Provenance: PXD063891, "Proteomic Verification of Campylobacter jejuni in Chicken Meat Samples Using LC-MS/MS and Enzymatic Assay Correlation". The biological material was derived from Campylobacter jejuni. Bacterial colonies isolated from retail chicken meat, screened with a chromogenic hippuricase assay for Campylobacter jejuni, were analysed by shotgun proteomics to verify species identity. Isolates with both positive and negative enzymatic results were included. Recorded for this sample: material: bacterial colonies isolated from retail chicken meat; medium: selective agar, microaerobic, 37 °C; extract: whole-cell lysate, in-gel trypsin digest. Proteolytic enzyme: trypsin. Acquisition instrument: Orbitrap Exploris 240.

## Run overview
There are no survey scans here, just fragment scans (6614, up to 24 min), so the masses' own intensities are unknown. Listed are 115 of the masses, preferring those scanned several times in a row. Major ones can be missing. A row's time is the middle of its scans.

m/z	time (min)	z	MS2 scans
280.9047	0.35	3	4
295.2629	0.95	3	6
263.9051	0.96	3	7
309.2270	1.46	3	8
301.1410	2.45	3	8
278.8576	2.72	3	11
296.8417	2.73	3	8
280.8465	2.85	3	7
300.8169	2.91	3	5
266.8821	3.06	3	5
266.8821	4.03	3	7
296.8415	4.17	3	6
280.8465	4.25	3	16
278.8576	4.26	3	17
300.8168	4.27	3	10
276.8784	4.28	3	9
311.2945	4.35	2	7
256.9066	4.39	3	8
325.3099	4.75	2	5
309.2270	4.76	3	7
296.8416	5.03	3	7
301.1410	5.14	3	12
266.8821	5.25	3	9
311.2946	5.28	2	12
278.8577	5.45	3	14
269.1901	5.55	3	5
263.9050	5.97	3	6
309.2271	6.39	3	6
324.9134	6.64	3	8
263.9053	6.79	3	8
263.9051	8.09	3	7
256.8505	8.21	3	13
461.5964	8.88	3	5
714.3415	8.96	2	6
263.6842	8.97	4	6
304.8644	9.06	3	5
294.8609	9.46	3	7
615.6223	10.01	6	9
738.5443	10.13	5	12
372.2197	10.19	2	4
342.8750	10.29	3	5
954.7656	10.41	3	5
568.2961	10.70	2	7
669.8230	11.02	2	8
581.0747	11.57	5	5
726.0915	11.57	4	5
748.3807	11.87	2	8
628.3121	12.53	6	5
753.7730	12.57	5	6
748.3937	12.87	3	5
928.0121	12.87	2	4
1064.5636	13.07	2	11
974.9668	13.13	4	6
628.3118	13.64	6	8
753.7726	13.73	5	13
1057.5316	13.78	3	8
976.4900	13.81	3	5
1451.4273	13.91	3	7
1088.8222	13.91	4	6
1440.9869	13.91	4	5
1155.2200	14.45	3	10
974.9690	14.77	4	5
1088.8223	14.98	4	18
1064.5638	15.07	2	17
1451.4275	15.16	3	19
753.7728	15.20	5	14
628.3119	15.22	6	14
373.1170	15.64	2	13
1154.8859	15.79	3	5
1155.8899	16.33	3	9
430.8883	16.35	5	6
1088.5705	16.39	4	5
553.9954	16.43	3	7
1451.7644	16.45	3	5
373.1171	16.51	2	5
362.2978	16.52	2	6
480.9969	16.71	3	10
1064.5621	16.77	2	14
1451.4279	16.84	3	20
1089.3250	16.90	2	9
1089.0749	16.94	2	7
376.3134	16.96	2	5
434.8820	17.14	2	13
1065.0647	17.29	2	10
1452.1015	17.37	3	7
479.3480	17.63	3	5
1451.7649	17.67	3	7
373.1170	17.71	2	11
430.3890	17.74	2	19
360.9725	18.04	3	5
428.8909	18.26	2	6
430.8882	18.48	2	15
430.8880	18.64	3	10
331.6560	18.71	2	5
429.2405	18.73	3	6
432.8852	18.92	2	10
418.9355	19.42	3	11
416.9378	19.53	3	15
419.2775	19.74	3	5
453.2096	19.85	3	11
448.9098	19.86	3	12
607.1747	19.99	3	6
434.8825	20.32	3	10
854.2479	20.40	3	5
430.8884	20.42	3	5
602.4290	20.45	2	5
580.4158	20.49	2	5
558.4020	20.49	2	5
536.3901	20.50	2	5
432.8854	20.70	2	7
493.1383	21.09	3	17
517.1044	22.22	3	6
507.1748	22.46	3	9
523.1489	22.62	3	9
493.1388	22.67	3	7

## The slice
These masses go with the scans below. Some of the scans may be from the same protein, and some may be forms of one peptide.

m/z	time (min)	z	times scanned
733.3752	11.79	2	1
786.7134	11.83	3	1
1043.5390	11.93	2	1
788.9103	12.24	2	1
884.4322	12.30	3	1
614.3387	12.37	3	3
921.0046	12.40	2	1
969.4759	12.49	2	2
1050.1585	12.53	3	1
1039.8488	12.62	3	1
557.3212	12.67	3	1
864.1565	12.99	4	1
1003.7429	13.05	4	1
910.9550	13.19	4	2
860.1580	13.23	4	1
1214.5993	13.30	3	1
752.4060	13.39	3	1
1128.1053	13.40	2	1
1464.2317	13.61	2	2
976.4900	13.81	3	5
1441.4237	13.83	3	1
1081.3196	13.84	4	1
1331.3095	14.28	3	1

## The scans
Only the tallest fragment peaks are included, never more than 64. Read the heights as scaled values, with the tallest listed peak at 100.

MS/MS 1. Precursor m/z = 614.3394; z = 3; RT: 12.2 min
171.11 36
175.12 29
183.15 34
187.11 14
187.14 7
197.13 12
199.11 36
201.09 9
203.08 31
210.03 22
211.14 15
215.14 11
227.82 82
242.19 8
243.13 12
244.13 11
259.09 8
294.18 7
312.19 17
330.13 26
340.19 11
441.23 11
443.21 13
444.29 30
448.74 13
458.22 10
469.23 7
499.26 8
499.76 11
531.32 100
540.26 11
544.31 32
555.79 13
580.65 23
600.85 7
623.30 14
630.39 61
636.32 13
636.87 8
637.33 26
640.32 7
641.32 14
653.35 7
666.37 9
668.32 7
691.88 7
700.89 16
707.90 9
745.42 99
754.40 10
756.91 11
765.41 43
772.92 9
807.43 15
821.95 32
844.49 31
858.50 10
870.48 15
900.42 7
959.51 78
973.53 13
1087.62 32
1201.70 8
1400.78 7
What each peak is: a2 at 171.11, y1 at 175.12, int PL-CO at 183.15, int VS at 187.11, b2 at 199.11, int EA at 201.09, int PL at 211.14, int LE-CO at 215.14, int IK at 242.19, int LE at 243.13, int KD at 244.13, int EE at 259.09, b3-H2O at 294.18, b3 at 312.19, int EEA at 330.13, int PLE at 340.19, b4 at 441.23, int LEEA at 443.21, y4 at 444.29, int KDVD at 458.22, int PLEE at 469.23, b9²⁺ at 499.26, y5 at 531.32, int PLEEA at 540.26, y10²⁺ at 544.31, y16³⁺ at 580.65, y11²⁺ at 600.85, b6-H2O at 623.30, y6 at 630.39, b6 at 641.32, int PLEEAI at 653.35, y13-H2O²⁺ at 691.88, y13²⁺ at 700.89, y7 at 745.42, b7 at 754.40, y14²⁺ at 765.41, y15²⁺ at 821.95, y8 at 844.49, y16²⁺ at 870.48, y9 at 959.51, y10 at 1087.62, y13 at 1400.78
Best candidate: TPLEEAIKDVDVSGVLR
Posterior probability: 99%
From: Major outer membrane protein (porA, P80672)

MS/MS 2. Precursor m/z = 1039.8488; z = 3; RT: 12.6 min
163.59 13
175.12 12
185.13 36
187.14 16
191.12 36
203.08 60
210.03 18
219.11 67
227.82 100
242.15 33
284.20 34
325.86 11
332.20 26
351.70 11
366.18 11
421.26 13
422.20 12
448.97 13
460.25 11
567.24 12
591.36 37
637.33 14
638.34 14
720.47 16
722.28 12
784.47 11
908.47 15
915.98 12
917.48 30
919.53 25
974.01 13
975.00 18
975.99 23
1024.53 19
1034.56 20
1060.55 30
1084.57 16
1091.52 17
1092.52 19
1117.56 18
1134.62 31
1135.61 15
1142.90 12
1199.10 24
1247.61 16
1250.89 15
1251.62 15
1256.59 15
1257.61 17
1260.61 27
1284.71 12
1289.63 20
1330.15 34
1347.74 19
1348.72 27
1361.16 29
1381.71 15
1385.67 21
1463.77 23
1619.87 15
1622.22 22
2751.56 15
What each peak is: y1 at 175.12, a2 at 191.12, b2 at 219.11, b3 at 332.20, y3 at 421.26, b4 at 460.25, y5 at 591.36, y18-H2O²⁺ at 908.47, y18²⁺ at 917.48, y8 at 919.53, y19²⁺ at 975.00, y20²⁺ at 1024.53, y10 at 1134.62, y24-NH3²⁺ at 1247.61, y12 at 1347.74
Best candidate: AFIQFDYNAVDGGTGVDNVTNAEKGLFVR
Posterior probability: 90%
From: a variant or close relative of Major outer membrane protein (porA, P80672)

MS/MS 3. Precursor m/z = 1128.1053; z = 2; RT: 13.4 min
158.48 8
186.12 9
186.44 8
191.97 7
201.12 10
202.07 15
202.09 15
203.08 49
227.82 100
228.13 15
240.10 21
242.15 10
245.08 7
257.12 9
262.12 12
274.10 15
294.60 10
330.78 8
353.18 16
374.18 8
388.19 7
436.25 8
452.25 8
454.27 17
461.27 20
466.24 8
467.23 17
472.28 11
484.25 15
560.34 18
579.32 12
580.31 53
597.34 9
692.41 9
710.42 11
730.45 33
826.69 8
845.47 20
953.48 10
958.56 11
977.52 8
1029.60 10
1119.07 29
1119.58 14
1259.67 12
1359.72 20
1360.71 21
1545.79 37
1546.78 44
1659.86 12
What each peak is: int LN at 228.13, b2-NH3 at 240.10, int QL at 242.15, b2 at 257.12, b3-NH3 at 353.18, y5 at 461.27, b4-H2O at 466.24, b4-NH3 at 467.23, b4 at 484.25, y6 at 560.34, b5-H2O at 579.32, b5-NH3 at 580.31, b5 at 597.34, b6-H2O at 692.41, b6 at 710.42, y8 at 730.45, y9 at 845.47, y10 at 958.56, y11 at 1029.60, p-NH3²⁺ at 1119.58, y14 at 1359.72, y14 13C at 1360.71, y15 at 1545.79, y15 13C at 1546.78
Best candidate: QQLNLIWTDNAIDGLVGTGVK
Posterior probability: 99%
From: Major outer membrane protein (porA, P80672)

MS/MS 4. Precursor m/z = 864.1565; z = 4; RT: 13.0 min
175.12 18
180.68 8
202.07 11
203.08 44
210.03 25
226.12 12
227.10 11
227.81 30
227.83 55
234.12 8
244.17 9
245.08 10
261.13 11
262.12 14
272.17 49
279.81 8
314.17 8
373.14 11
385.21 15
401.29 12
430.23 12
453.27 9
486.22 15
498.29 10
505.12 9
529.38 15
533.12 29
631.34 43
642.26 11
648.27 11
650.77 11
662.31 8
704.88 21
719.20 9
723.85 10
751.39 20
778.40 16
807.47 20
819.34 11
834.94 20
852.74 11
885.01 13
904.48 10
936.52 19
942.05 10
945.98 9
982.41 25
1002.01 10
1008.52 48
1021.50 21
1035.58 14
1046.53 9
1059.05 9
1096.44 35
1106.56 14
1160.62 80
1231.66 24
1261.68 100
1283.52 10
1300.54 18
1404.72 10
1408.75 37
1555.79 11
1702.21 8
What each peak is: y1 at 175.12, int DEQ at 373.14, y3 at 401.29, int LDEQ at 486.22, y4 at 529.38, y10²⁺ at 631.34, b12-NH3²⁺ at 642.26, b6 at 648.27, b12²⁺ at 650.77, y11²⁺ at 704.88, y12²⁺ at 778.40, y6 at 807.47, b8 at 819.34, y13²⁺ at 834.94, y7 at 936.52, b9 at 982.41, y8 at 1035.58, b10 at 1096.44, y10 at 1261.68, b12 at 1300.54, y11 at 1408.75, y12 at 1555.79
Best candidate: DGFDGRGNYNFGLDEQLM[+15.9949]FPEVEYDKILR
Posterior probability: 99%
From: Large ribosomal subunit protein uL5 (rplE, Q9PLY3)

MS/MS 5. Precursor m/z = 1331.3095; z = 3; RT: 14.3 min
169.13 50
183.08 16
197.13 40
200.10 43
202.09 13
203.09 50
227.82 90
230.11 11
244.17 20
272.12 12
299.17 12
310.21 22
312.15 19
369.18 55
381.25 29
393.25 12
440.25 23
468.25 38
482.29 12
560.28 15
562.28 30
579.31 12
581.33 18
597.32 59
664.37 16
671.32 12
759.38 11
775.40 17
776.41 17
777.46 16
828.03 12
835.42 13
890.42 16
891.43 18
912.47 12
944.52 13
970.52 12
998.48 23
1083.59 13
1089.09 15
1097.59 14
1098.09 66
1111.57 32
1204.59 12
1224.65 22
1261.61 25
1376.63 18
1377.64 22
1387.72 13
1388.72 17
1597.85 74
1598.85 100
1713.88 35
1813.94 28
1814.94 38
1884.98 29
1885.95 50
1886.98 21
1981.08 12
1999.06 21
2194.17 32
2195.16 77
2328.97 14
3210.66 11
What each peak is: b2-NH3 at 183.08, b2 at 200.10, b3 at 299.17, b5 at 560.28, y5 at 562.28, b7-NH3 at 671.32, b8 at 759.38, y7 at 775.40, y7 13C at 776.41, y8 at 890.42, y8 13C at 891.43, y12 at 1204.59, y13 at 1261.61, y14 at 1376.63
Best candidate: AQVNFGAAIADNFKAFIQFDYNAVDGGTGVDNVTNAEK
Posterior probability: 90%
From: a variant or close relative of Major outer membrane protein (porA, P80672)

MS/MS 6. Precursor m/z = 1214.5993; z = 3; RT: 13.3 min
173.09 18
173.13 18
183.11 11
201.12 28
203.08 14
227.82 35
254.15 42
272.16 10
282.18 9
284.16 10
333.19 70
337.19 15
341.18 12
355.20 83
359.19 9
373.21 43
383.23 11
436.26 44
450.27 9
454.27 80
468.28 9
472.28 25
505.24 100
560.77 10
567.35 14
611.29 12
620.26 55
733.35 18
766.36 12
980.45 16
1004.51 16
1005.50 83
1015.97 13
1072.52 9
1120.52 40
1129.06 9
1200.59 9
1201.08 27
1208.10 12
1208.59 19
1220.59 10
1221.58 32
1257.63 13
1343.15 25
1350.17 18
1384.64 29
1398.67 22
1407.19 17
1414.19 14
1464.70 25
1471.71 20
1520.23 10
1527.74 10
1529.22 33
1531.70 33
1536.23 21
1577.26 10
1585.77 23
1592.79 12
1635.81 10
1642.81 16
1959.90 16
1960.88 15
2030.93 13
What each peak is: y3 at 333.19, b4-H2O at 341.18, b4 at 359.19, y5 at 505.24, y6 at 620.26, y7 at 733.35, y23²⁺ at 1208.10, p-H2O³⁺ at 1208.59, y26²⁺ at 1350.17, y27²⁺ at 1414.19, y28²⁺ at 1471.71, y29²⁺ at 1536.23, y30²⁺ at 1592.79
Best candidate: ASTVVIEDQGNLGSLLAGEEIFYTTGSRLN[+0.9840]GDTGR
Posterior probability: 65%
Also possible: ASTVVIEDQGNIGSLLAGEEIFYTTGSRLN[+0.9840]GDTGR - 25%
From: Major outer membrane protein (porA, P80672)

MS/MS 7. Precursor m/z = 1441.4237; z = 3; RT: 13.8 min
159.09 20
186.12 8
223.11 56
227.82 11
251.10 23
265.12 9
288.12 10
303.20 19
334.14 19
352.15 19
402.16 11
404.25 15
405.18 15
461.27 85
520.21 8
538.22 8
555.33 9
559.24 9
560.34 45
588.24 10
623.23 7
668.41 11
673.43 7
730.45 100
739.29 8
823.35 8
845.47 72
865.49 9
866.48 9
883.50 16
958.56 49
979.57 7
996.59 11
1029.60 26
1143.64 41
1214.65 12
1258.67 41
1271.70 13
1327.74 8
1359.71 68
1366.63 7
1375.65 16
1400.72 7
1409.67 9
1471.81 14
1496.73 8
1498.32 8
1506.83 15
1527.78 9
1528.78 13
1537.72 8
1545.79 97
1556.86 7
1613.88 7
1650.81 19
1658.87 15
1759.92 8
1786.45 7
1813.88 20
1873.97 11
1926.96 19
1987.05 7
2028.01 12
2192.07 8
Compared with scan 3, this peptide measures about 2067.05 Da heavier. The peaks in common include scan 3's y5, y6, y8, y9, y10, y11, y14 and y15.
What each peak is: immonium W at 159.09, int GK at 186.12, int TY at 265.12, y3 at 303.20, int TDNA at 402.16, y4 at 404.25, y5 at 461.27, y6 at 560.34, y7 at 673.43, y8 at 730.45, y9 at 845.47, y10 at 958.56, y11 at 1029.60, y12 at 1143.64, y13 at 1258.67, y14 at 1359.71, y15-H2O at 1527.78, y15-NH3 at 1528.78, y15 at 1545.79, y16 at 1658.87
Best candidate: QLYLTYTNEDVATSVIAGKQQLNLIWTDNAIDGLVGTGVK
Posterior probability: 90%
From: Major outer membrane protein (porA, P80672)

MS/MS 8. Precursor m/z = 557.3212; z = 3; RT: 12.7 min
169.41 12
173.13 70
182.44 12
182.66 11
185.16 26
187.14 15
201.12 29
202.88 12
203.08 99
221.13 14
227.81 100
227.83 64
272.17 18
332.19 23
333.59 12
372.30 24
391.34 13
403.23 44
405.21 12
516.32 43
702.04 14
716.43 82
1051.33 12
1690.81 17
What each peak is: a2 at 185.16, y3 at 332.19, y4 at 403.23, y5 at 516.32, y7 at 716.43
Best candidate: VLQNVADTISLIAGQK
Posterior probability: 90%
From: Large ribosomal subunit protein uL5 (rplE, Q9PLY3)

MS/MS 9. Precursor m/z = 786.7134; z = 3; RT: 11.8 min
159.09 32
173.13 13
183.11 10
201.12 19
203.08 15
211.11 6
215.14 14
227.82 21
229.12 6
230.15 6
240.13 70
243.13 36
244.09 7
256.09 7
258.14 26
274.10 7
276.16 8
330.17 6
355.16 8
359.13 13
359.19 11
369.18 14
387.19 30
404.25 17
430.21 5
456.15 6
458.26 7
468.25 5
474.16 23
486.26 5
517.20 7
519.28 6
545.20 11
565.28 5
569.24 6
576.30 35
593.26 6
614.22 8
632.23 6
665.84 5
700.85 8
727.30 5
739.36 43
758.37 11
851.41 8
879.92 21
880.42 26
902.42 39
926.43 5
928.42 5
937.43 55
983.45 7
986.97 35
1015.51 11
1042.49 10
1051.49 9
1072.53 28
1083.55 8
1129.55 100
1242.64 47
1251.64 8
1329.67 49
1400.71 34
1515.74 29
What each peak is: immonium W at 159.09, int SI-CO at 173.13, int SI-H2O at 183.11, int SI at 201.12, int EV-H2O at 211.11, int IE-CO at 215.14, int EV at 229.12, a3 at 230.15, b3-H2O at 240.13, int IE at 243.13, int DAS-H2O at 256.09, b3 at 258.14, int DAS at 274.10, y2 at 276.16, int SIE at 330.17, int GWD at 359.13, a4 at 359.19, b4-H2O at 369.18, b4 at 387.19, y3 at 404.25, a5 at 458.26, b5-H2O at 468.25, b5 at 486.26, y4 at 519.28, y10²⁺ at 565.28, y5 at 576.30, y13²⁺ at 700.85, y6 at 739.36, y14²⁺ at 758.37, y15²⁺ at 851.41, y16²⁺ at 879.92, y16²⁺ 13C at 880.42, y7 at 902.42, y17-NH3²⁺ at 928.42, y8 at 1015.51, y19-NH3²⁺ at 1042.49, y9 at 1072.53, y10 at 1129.55, y11 at 1242.64, y12 at 1329.67, y13 at 1400.71, y14 at 1515.74
Best candidate: GSIEVNGWDASLGGLYYGDKEK
Posterior probability: 99%
From: Major outer membrane protein (porA, P80672)

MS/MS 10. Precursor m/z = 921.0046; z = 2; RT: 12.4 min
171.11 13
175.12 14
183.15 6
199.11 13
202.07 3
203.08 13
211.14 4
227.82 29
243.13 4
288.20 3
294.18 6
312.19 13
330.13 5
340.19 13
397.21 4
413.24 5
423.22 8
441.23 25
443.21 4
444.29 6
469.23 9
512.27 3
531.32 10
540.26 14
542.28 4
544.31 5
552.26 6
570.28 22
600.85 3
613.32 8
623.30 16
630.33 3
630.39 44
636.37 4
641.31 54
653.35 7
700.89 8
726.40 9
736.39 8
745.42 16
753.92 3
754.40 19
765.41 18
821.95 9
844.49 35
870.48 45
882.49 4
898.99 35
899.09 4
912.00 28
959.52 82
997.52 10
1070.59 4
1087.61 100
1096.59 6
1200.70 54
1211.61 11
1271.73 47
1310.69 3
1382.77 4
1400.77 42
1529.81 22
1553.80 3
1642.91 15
The same neutral mass as scan 1, at another charge and at about the same time. The peaks in common include scan 1's y10, y10²⁺, y11²⁺, y13, y13²⁺, y14²⁺, y15²⁺ and y16²⁺.
What each peak is: a2 at 171.11, y1 at 175.12, int PL-CO at 183.15, b2 at 199.11, int PL at 211.14, int LE at 243.13, y2 at 288.20, b3-H2O at 294.18, b3 at 312.19, int EEA at 330.13, int PLE at 340.19, a4 at 413.24, b4-H2O at 423.22, b4 at 441.23, int LEEA at 443.21, y4 at 444.29, int PLEE at 469.23, y5 at 531.32, int PLEEA at 540.26, a5 at 542.28, y10²⁺ at 544.31, b5-H2O at 552.26, b5 at 570.28, y11²⁺ at 600.85, a6 at 613.32, b6-H2O at 623.30, y6 at 630.39, y12²⁺ at 636.37, b6 at 641.31, int PLEEAI at 653.35, y13²⁺ at 700.89, a7 at 726.40, b7-H2O at 736.39, y7 at 745.42, b7 at 754.40, y14²⁺ at 765.41, y15²⁺ at 821.95, y8 at 844.49, y16²⁺ at 870.48, b8 at 882.49, p-H2O²⁺ at 912.00, y9 at 959.52, b9 at 997.52, y10-NH3 at 1070.59, y10 at 1087.61, b10 at 1096.59, y11 at 1200.70, b11 at 1211.61, y12 at 1271.73, b12 at 1310.69, y13-H2O at 1382.77, y13 at 1400.77, y14 at 1529.81, b15 at 1553.80, y15 at 1642.91
Best candidate: TPLEEAIKDVDVSGVLR
Posterior probability: 99%
From: Major outer membrane protein (porA, P80672)

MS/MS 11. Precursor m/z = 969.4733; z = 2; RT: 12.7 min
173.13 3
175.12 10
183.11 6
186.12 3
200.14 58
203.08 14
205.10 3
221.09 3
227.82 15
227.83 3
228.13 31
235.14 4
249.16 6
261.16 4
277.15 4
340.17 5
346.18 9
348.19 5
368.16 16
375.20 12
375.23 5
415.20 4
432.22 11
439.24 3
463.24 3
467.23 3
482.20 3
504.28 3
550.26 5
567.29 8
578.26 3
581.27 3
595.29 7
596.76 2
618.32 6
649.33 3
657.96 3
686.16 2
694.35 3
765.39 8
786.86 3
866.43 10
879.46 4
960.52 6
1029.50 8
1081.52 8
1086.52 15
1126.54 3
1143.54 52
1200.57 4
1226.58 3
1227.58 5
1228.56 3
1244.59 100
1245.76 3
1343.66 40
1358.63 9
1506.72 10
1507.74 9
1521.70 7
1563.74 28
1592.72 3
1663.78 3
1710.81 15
What each peak is: y1 at 175.12, a2 at 200.14, int FG at 205.10, int GY at 221.09, b2 at 228.13, int IF at 261.16, int FGY at 368.16, b3 at 375.20, y3 at 375.23, b4-NH3 at 415.20, b4 at 432.22, int FGYV at 467.23, y4 at 504.28, a5 at 567.29, b5-NH3 at 578.26, b5 at 595.29, y5 at 618.32, b6 at 694.35, y6 at 765.39, y7 at 866.43, y8 at 1029.50, y9 at 1086.52, y10 at 1143.54, y11-H2O at 1226.58, y11 at 1244.59, y12 at 1343.66, y13 at 1506.72, y14 at 1563.74, y15 at 1710.81
Best candidate: NIFGYVTGGYTFNETVR
Posterior probability: 99%
From: Major outer membrane protein (porA, P80672)

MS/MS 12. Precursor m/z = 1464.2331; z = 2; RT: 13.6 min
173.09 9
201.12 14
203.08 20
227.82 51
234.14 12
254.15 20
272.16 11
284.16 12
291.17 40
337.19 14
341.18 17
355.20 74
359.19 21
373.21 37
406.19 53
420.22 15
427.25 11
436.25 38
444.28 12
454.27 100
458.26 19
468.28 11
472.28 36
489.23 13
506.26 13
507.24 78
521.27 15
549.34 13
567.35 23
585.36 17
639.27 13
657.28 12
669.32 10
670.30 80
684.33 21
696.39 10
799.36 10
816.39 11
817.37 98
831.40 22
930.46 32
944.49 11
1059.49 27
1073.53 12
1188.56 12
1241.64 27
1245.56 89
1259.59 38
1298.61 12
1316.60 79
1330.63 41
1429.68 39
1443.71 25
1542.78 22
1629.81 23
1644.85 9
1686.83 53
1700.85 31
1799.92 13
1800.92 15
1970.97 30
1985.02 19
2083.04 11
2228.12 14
What each peak is: b4-H2O at 341.18, b4 at 359.19, y4 at 420.22, b5 at 458.26, y5 at 521.27, y6 at 684.33, y7 at 831.40, y8 at 944.49, y9 at 1073.53, y11 at 1259.59, y12 at 1330.63, y13 at 1443.71, y16 at 1700.85, y19 at 1985.02
Best candidate: ASTVVIEDQGNLGSLLAGEEIFYTTGSR
Posterior probability: 50%
Also possible: ASTVVIEDQGNIGSLLAGEEIFYTTGSR - 50%
From: Major outer membrane protein (porA, P80672)

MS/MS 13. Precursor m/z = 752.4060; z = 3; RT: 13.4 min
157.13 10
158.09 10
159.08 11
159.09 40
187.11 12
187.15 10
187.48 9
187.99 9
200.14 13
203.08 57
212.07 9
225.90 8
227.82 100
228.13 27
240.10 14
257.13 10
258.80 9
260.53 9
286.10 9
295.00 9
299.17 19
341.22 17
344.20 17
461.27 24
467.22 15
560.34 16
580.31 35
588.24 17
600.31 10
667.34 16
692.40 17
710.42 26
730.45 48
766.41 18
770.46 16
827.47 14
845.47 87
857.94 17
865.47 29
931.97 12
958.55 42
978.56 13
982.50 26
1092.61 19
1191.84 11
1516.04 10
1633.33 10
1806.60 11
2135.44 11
The same neutral mass as scan 3, at another charge and at about the same time. Recurring here: that scan's b2, b6, y5, y6, y8, y9 and y10.
What each peak is: immonium W at 159.09, b2-NH3 at 240.10, b2 at 257.13, int NAI at 299.17, int LNL at 341.22, y5 at 461.27, b4-NH3 at 467.22, y6 at 560.34, b5-NH3 at 580.31, b6-H2O at 692.40, b6 at 710.42, y8 at 730.45, y9-H2O at 827.47, y9 at 845.47, y10 at 958.55
Best candidate: QQLNLIWTDNAIDGLVGTGVK
Posterior probability: 90%
From: Major outer membrane protein (porA, P80672)

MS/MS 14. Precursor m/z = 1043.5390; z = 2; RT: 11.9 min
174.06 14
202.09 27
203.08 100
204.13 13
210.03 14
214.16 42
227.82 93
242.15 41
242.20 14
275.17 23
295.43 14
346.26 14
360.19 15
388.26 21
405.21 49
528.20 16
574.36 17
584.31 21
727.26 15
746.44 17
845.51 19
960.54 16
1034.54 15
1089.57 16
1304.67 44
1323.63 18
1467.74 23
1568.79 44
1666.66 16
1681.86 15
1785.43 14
What each peak is: y2 at 204.13, a2 at 214.16, b2 at 242.15, y3 at 275.17, y4 at 388.26, b3 at 405.21, y6 at 574.36, y8 at 746.44, y9 at 845.51, y10 at 960.54, p-H2O²⁺ at 1034.54, y11 at 1089.57, y13 at 1304.67, y14 at 1467.74, y15 at 1568.79, y16 at 1681.86
Best candidate: QLYLTYTNEDVATSVIAGK
Posterior probability: 99%
From: Major outer membrane protein (porA, P80672)

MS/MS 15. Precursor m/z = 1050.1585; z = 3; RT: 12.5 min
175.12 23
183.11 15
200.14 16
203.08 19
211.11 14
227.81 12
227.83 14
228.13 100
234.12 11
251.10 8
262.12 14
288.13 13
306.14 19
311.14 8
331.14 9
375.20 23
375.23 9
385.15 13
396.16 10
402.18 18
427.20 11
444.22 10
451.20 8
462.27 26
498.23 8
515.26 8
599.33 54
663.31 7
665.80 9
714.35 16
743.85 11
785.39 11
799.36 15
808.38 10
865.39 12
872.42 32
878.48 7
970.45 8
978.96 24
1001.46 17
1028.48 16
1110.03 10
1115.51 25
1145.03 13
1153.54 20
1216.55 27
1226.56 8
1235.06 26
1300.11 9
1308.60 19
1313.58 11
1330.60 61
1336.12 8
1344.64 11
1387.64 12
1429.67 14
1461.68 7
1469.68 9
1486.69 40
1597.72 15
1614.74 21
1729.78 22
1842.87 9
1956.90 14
What each peak is: y1 at 175.12, a2 at 200.14, b2-NH3 at 211.11, b2 at 228.13, int NF-CO at 234.12, int YS at 251.10, int NF at 262.12, int FSA-H2O at 288.13, int FSA at 306.14, int FY at 311.14, b3 at 375.20, y3 at 375.23, b4-H2O at 444.22, y4 at 462.27, b5-H2O at 515.26, y5 at 599.33, b6-NH3 at 663.31, y12²⁺ at 665.80, y6 at 714.35, y14²⁺ at 743.85, y7 at 785.39, y15-NH3²⁺ at 799.36, y16²⁺ at 865.39, y8 at 872.42, y18-NH3²⁺ at 970.45, y18²⁺ at 978.96, y9 at 1001.46, y20²⁺ at 1110.03, y10 at 1115.51, y21²⁺ at 1153.54, y11 at 1216.55, y22-NH3²⁺ at 1226.56, y22²⁺ at 1235.06, y23²⁺ at 1308.60, y12-NH3 at 1313.58, y12 at 1330.60, y13 at 1429.67, y14 at 1486.69, y15-NH3 at 1597.72, y15 at 1614.74, y16 at 1729.78, y17 at 1842.87, y18 at 1956.90
Best candidate: LNFSAFYSYVNLDQGVNTNESADHSTVR
Posterior probability: 99%
From: Major outer membrane protein (porA, P80672)

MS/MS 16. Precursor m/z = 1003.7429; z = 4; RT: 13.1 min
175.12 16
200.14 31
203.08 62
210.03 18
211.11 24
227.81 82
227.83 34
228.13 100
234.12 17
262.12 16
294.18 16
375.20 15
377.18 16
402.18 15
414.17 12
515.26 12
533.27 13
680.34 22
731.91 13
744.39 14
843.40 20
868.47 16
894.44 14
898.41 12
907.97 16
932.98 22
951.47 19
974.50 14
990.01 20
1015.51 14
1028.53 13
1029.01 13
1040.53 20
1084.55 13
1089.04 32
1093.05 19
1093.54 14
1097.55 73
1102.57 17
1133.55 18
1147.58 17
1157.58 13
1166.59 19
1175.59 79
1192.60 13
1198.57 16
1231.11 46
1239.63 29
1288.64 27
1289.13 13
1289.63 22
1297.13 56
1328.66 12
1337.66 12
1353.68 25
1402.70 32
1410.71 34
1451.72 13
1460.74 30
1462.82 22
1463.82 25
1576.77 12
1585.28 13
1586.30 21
Relative to scan 15, the neutral mass is about 863.49 Da heavier. Recurring here: scan 15's b2 and b3. Moved by the same mass, divided by the ion's charge: that scan's y5 to 1462.82 (y12 here), y12²⁺ to 1097.55 (y19²⁺ here), y14²⁺ to 1175.59 (y21²⁺ here), y16²⁺ to 1297.13 (y23²⁺ here), y18²⁺ to 1410.71 (y25²⁺ here).
What each peak is: a2 at 200.14, b2-NH3 at 211.11, b2 at 228.13, int NF-CO at 234.12, int NF at 262.12, y2 at 294.18, b3 at 375.20, int YVN at 377.18, int YSY at 414.17, b5-H2O at 515.26, b5 at 533.27, b6 at 680.34, y12²⁺ at 731.91, b7 at 843.40, y15²⁺ at 868.47, y16²⁺ at 932.98, y17²⁺ at 990.01, y18²⁺ at 1040.53, y19-NH3²⁺ at 1089.04, y19²⁺ at 1097.55, y21-H2O²⁺ at 1166.59, y21²⁺ at 1175.59, y22-NH3²⁺ at 1231.11, y22²⁺ at 1239.63, y23-NH3²⁺ at 1288.64, y23²⁺ at 1297.13, y24²⁺ at 1353.68, y25²⁺ at 1410.71, y26-NH3²⁺ at 1451.72, y12 at 1462.82, y12 13C at 1463.82, y28-NH3²⁺ at 1576.77, y28²⁺ at 1585.28
Best candidate: LNFSAFYSYVNLDQGVNTNESADHSTVRLQALYKF
Posterior probability: 99%
From: Major outer membrane protein (porA, P80672)

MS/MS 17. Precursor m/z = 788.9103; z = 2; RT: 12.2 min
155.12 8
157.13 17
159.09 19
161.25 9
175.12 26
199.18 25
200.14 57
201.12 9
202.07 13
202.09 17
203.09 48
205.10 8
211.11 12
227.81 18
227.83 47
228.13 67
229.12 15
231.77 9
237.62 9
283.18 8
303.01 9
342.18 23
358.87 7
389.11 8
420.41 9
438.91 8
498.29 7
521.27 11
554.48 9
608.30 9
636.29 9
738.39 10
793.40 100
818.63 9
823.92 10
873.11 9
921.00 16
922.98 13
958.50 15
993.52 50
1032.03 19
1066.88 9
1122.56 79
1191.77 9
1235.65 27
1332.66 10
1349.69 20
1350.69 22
What each peak is: y1 at 175.12, a2 at 200.14, int SI at 201.12, b2-NH3 at 211.11, b2 at 228.13, b3 at 342.18, y6 at 793.40, y8 at 993.52, y9 at 1122.56, y10 at 1235.65, y11-NH3 at 1332.66, y11 at 1349.69, y11 13C at 1350.69
Best candidate: NLNIESIPNFYPR
Posterior probability: 99%
From: Periplasmic protein (F2N06_01690, A0A698FGK0)

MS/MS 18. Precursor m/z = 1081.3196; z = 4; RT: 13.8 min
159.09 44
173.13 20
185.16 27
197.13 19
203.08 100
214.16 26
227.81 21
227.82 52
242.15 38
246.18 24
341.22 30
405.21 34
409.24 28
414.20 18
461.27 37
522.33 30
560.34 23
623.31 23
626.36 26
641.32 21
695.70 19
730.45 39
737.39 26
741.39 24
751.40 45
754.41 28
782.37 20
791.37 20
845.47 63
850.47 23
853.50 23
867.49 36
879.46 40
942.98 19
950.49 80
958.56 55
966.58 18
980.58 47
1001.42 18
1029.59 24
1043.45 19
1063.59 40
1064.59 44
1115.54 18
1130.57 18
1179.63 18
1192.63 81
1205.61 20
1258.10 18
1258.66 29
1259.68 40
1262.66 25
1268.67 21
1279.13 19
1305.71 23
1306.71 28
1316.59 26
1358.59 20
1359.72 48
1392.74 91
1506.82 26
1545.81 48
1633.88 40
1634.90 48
The same neutral mass as scan 7, in a different charge state and at about the same time. Shared peaks include that scan's y6, y8, y9, y10, y11, y13, y14 and y15.
What each peak is: immonium W at 159.09, a2 at 214.16, b2 at 242.15, y2 at 246.18, int LNL at 341.22, b3 at 405.21, int DNAI at 414.20, y5 at 461.27, y6 at 560.34, y8 at 730.45, y9 at 845.47, y10 at 958.56, y11 at 1029.59, y13 at 1258.66, y14 at 1359.72, y15 at 1545.81
Best candidate: QLYLTYTNEDVATSVIAGKQQLNLIWTDNAIDGLVGTGVK
Posterior probability: 90%
From: Major outer membrane protein (porA, P80672)

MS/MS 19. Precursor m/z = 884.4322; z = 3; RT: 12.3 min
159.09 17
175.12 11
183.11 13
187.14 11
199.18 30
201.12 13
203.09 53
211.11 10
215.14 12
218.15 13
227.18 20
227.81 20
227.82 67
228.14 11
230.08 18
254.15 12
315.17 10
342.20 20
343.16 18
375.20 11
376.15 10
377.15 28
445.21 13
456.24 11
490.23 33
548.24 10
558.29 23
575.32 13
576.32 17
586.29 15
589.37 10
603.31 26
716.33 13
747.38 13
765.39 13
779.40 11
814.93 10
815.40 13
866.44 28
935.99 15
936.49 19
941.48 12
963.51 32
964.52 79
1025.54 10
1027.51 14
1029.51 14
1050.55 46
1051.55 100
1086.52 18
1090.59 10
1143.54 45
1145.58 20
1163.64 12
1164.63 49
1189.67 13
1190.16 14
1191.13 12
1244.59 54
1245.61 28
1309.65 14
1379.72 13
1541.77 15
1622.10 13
Relative to scan 11, this peptide measures about 713.34 Da heavier. Recurring here: that scan's y1, y6, y7, y8, y9, y10 and y11. Moved by the same mass: scan 11's b2 to 941.48 (b9 here), b4 to 1145.58 (b11 here).
What each peak is: y1 at 175.12, b2-NH3 at 211.11, b2 at 228.14, y6-H2O at 747.38, y6 at 765.39, y7 at 866.44, b9 at 941.48, y8 at 1029.51, y9 at 1086.52, y10 at 1143.54, b11 at 1145.58, y11 at 1244.59
Best candidate: LNGDTGRNIFGYVTGGYTFNETVR
Posterior probability: 90%
From: Major outer membrane protein (porA, P80672)

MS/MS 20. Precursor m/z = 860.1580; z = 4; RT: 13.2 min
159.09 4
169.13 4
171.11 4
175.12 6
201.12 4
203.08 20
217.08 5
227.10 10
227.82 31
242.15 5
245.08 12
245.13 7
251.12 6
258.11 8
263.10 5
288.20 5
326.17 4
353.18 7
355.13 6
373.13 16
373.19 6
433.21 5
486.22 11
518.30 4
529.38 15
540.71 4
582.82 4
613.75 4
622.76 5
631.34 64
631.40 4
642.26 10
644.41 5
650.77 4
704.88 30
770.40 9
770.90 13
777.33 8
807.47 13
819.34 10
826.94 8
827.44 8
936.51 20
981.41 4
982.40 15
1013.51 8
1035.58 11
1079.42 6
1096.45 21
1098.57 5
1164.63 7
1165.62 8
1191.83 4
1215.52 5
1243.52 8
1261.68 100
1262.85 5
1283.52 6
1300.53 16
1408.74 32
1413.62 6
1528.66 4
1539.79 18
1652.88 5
Compared with scan 4, this peptide measures about 15.99 Da lighter. Shared peaks include scan 4's y4, y6, y7, y8, y10, y10²⁺, y11 and y11²⁺. Shifted by that mass, divided by the ion's charge: scan 4's y12 to 1539.79, y12²⁺ to 770.40, y13²⁺ to 826.94.
What each peak is: int GL at 171.11, y1 at 175.12, int DE-CO at 217.08, int PE at 227.10, int QL at 242.15, int DE at 245.08, int LM at 245.13, int EQ at 258.11, int FD at 263.10, y2 at 288.20, int PEV at 326.17, int DEQ-H2O at 355.13, int DEQ at 373.13, int QLM at 373.19, int FGLD at 433.21, int LDEQ at 486.22, y8²⁺ at 518.30, y4 at 529.38, y9²⁺ at 582.82, b11-NH3²⁺ at 613.75, y10²⁺ at 631.34, b12-NH3²⁺ at 642.26, y5 at 644.41, b12²⁺ at 650.77, y11²⁺ at 704.88, y12²⁺ at 770.40, y12²⁺ 13C at 770.90, y6 at 807.47, b8 at 819.34, y13²⁺ at 826.94, y13²⁺ 13C at 827.44, y7 at 936.51, b9 at 982.40, y8 at 1035.58, b10-NH3 at 1079.42, b10 at 1096.45, y9 at 1164.63, y9 13C at 1165.62, a11 at 1215.52, b11 at 1243.52, y10 at 1261.68, b12-NH3 at 1283.52, b12 at 1300.53, y11 at 1408.74, b13 at 1413.62, b14 at 1528.66, y12 at 1539.79, y13 at 1652.88
Best candidate: DGFDGRGNYNFGLDEQLMFPEVEYDKILR
Posterior probability: 99%
From: Large ribosomal subunit protein uL5 (rplE, Q9PLY3)

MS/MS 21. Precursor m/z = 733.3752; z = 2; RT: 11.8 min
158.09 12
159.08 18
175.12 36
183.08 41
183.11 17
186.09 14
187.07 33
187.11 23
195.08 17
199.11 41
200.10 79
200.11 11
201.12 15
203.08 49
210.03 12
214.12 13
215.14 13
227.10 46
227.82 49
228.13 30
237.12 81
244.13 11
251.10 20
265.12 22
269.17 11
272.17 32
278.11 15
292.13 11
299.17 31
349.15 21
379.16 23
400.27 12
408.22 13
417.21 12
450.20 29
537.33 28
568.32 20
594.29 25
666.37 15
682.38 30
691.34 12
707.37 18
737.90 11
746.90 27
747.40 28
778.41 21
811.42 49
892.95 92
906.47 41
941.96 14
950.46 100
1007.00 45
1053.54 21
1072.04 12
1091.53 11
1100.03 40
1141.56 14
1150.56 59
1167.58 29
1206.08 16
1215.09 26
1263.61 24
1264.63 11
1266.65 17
What each peak is: b2-NH3 at 183.08, b2 at 200.10, b3 at 299.17, y3 at 408.22, y5 at 594.29, y6 at 707.37, y7 at 778.41, y9 at 906.47, y10 at 1053.54, y11-NH3 at 1150.56, y11 at 1167.58, y12 at 1266.65
Best candidate: AQVNFGAAIADNFK
Posterior probability: 99%
From: a variant or close relative of Major outer membrane protein (porA, P80672)

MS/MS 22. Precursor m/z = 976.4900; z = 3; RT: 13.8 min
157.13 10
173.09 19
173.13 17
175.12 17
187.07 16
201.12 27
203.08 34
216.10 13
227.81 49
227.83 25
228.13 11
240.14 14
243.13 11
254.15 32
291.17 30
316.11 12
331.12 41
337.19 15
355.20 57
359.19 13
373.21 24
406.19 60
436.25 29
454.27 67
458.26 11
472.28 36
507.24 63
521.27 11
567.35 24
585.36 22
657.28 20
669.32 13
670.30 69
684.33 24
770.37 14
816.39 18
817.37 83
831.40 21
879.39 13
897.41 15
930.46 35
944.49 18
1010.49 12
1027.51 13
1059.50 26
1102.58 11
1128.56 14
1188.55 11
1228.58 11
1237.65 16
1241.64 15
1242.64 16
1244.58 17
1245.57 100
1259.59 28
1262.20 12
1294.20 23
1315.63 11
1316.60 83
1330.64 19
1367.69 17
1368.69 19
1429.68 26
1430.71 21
What each peak is: b2 at 173.09, b3-H2O at 254.15, y3 at 291.17, int GEE at 316.11, b4-H2O at 355.20, b4 at 373.21, b5-H2O at 454.27, b5 at 472.28, b6-H2O at 567.35, b6 at 585.36, y6 at 669.32, y7 at 816.39, b11 at 1128.56, b12 at 1241.64, b12 13C at 1242.64, y11 at 1244.58, y12 at 1315.63, b14-H2O at 1367.69, b14-H2O 13C at 1368.69
Best candidate: ATVTVIEDQGNLGSLLAGEEIFYTNGSK via the M+1 peak
Posterior probability: 90%
From: Major outer membrane protein (cmp, J9PEU1)

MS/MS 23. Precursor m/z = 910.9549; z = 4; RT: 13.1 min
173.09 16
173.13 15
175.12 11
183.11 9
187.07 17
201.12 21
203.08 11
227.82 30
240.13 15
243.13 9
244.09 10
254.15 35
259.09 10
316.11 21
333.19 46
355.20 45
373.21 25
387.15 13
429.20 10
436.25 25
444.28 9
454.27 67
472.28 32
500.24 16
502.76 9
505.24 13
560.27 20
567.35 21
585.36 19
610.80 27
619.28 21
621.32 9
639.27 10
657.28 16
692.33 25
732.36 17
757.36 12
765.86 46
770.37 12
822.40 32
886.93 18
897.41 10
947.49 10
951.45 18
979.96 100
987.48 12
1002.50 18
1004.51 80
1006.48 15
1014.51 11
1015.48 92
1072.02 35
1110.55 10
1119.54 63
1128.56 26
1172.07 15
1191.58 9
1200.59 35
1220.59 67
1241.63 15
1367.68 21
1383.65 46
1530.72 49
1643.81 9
What each peak is: b2 at 173.09, int TV-CO at 173.13, y1 at 175.12, int TV-H2O at 183.11, int GE at 187.07, int TV at 201.12, int IE at 243.13, int DQ at 244.09, b3-H2O at 254.15, int EE at 259.09, int GEE at 316.11, y3 at 333.19, b4-H2O at 355.20, b4 at 373.21, int AGEE at 387.15, int GEEI at 429.20, a5 at 444.28, b5-H2O at 454.27, b5 at 472.28, y10²⁺ at 502.76, y5 at 505.24, b6-H2O at 567.35, b6 at 585.36, y6 at 619.28, y7 at 732.36, y9 at 947.49, y10-NH3 at 987.48, y10 at 1004.51, y19-NH3²⁺ at 1006.48, b10 at 1014.51, b11-H2O at 1110.55, b11 at 1128.56, y23-NH3²⁺ at 1191.58, b12 at 1241.63, b14-H2O at 1367.68
Best candidate: ATVTVIEDQGNLGSLLAGEEIFYTNGSKLNGDTGR via the M+1 peak
Posterior probability: 90%
From: Major outer membrane protein (cmp, J9PEU1)

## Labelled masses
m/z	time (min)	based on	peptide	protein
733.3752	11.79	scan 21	AQVNFGAAIADNFK	a variant or close relative of porA
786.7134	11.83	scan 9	GSIEVNGWDASLGGLYYGDKEK	porA
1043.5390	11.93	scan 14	QLYLTYTNEDVATSVIAGK	porA
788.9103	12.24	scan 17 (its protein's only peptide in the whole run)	NLNIESIPNFYPR	Periplasmic protein (A0A698FGK0) (rests on one peptide)
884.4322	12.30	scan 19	LNGDTGRNIFGYVTGGYTFNETVR	porA
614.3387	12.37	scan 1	TPLEEAIKDVDVSGVLR	porA
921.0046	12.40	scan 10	TPLEEAIKDVDVSGVLR	porA
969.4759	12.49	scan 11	NIFGYVTGGYTFNETVR	porA
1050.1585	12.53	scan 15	LNFSAFYSYVNLDQGVNTNESADHSTVR	porA
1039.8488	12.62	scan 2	AFIQFDYNAVDGGTGVDNVTNAEKGLFVR	a variant or close relative of porA
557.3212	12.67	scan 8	VLQNVADTISLIAGQK	rplE
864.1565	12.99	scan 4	DGFDGRGNYNFGLDEQLM[+15.9949]FPEVEYDKILR	rplE
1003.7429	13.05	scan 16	LNFSAFYSYVNLDQGVNTNESADHSTVRLQALYKF	porA
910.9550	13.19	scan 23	ATVTVIEDQGNLGSLLAGEEIFYTNGSKLNGDTGR via the M+1 peak	cmp
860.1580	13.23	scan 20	DGFDGRGNYNFGLDEQLMFPEVEYDKILR	rplE
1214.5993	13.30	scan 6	ASTVVIEDQGNLGSLLAGEEIFYTTGSRLN[+0.9840]GDTGR (I or L uncertain)	porA
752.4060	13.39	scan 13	QQLNLIWTDNAIDGLVGTGVK	porA
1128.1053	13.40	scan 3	QQLNLIWTDNAIDGLVGTGVK	porA
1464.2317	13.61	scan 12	ASTVVIEDQGNLGSLLAGEEIFYTTGSR (I or L uncertain)	porA
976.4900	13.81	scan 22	ATVTVIEDQGNLGSLLAGEEIFYTNGSK via the M+1 peak	cmp
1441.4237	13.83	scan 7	QLYLTYTNEDVATSVIAGKQQLNLIWTDNAIDGLVGTGVK	porA
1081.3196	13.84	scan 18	QLYLTYTNEDVATSVIAGKQQLNLIWTDNAIDGLVGTGVK	porA
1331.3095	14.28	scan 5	AQVNFGAAIADNFKAFIQFDYNAVDGGTGVDNVTNAEK	a variant or close relative of porA

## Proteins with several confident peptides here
- Scans 1, 2, 3, 5, 6, 7, 9, 10, 11, 12, 13, 14, 15, 16, 18, 19 and 21: 14 peptides of Major outer membrane protein (porA, P80672) or of its close relatives.
- Scans 4, 8 and 20: 2 peptides of Large ribosomal subunit protein uL5 (rplE, Q9PLY3). These scans cover residues 49-64 and 120-148 of its 181 residues.
- Scans 22 and 23: 2 peptides of Major outer membrane protein (cmp, J9PEU1). These scans cover residues 299-333 of its 416 residues.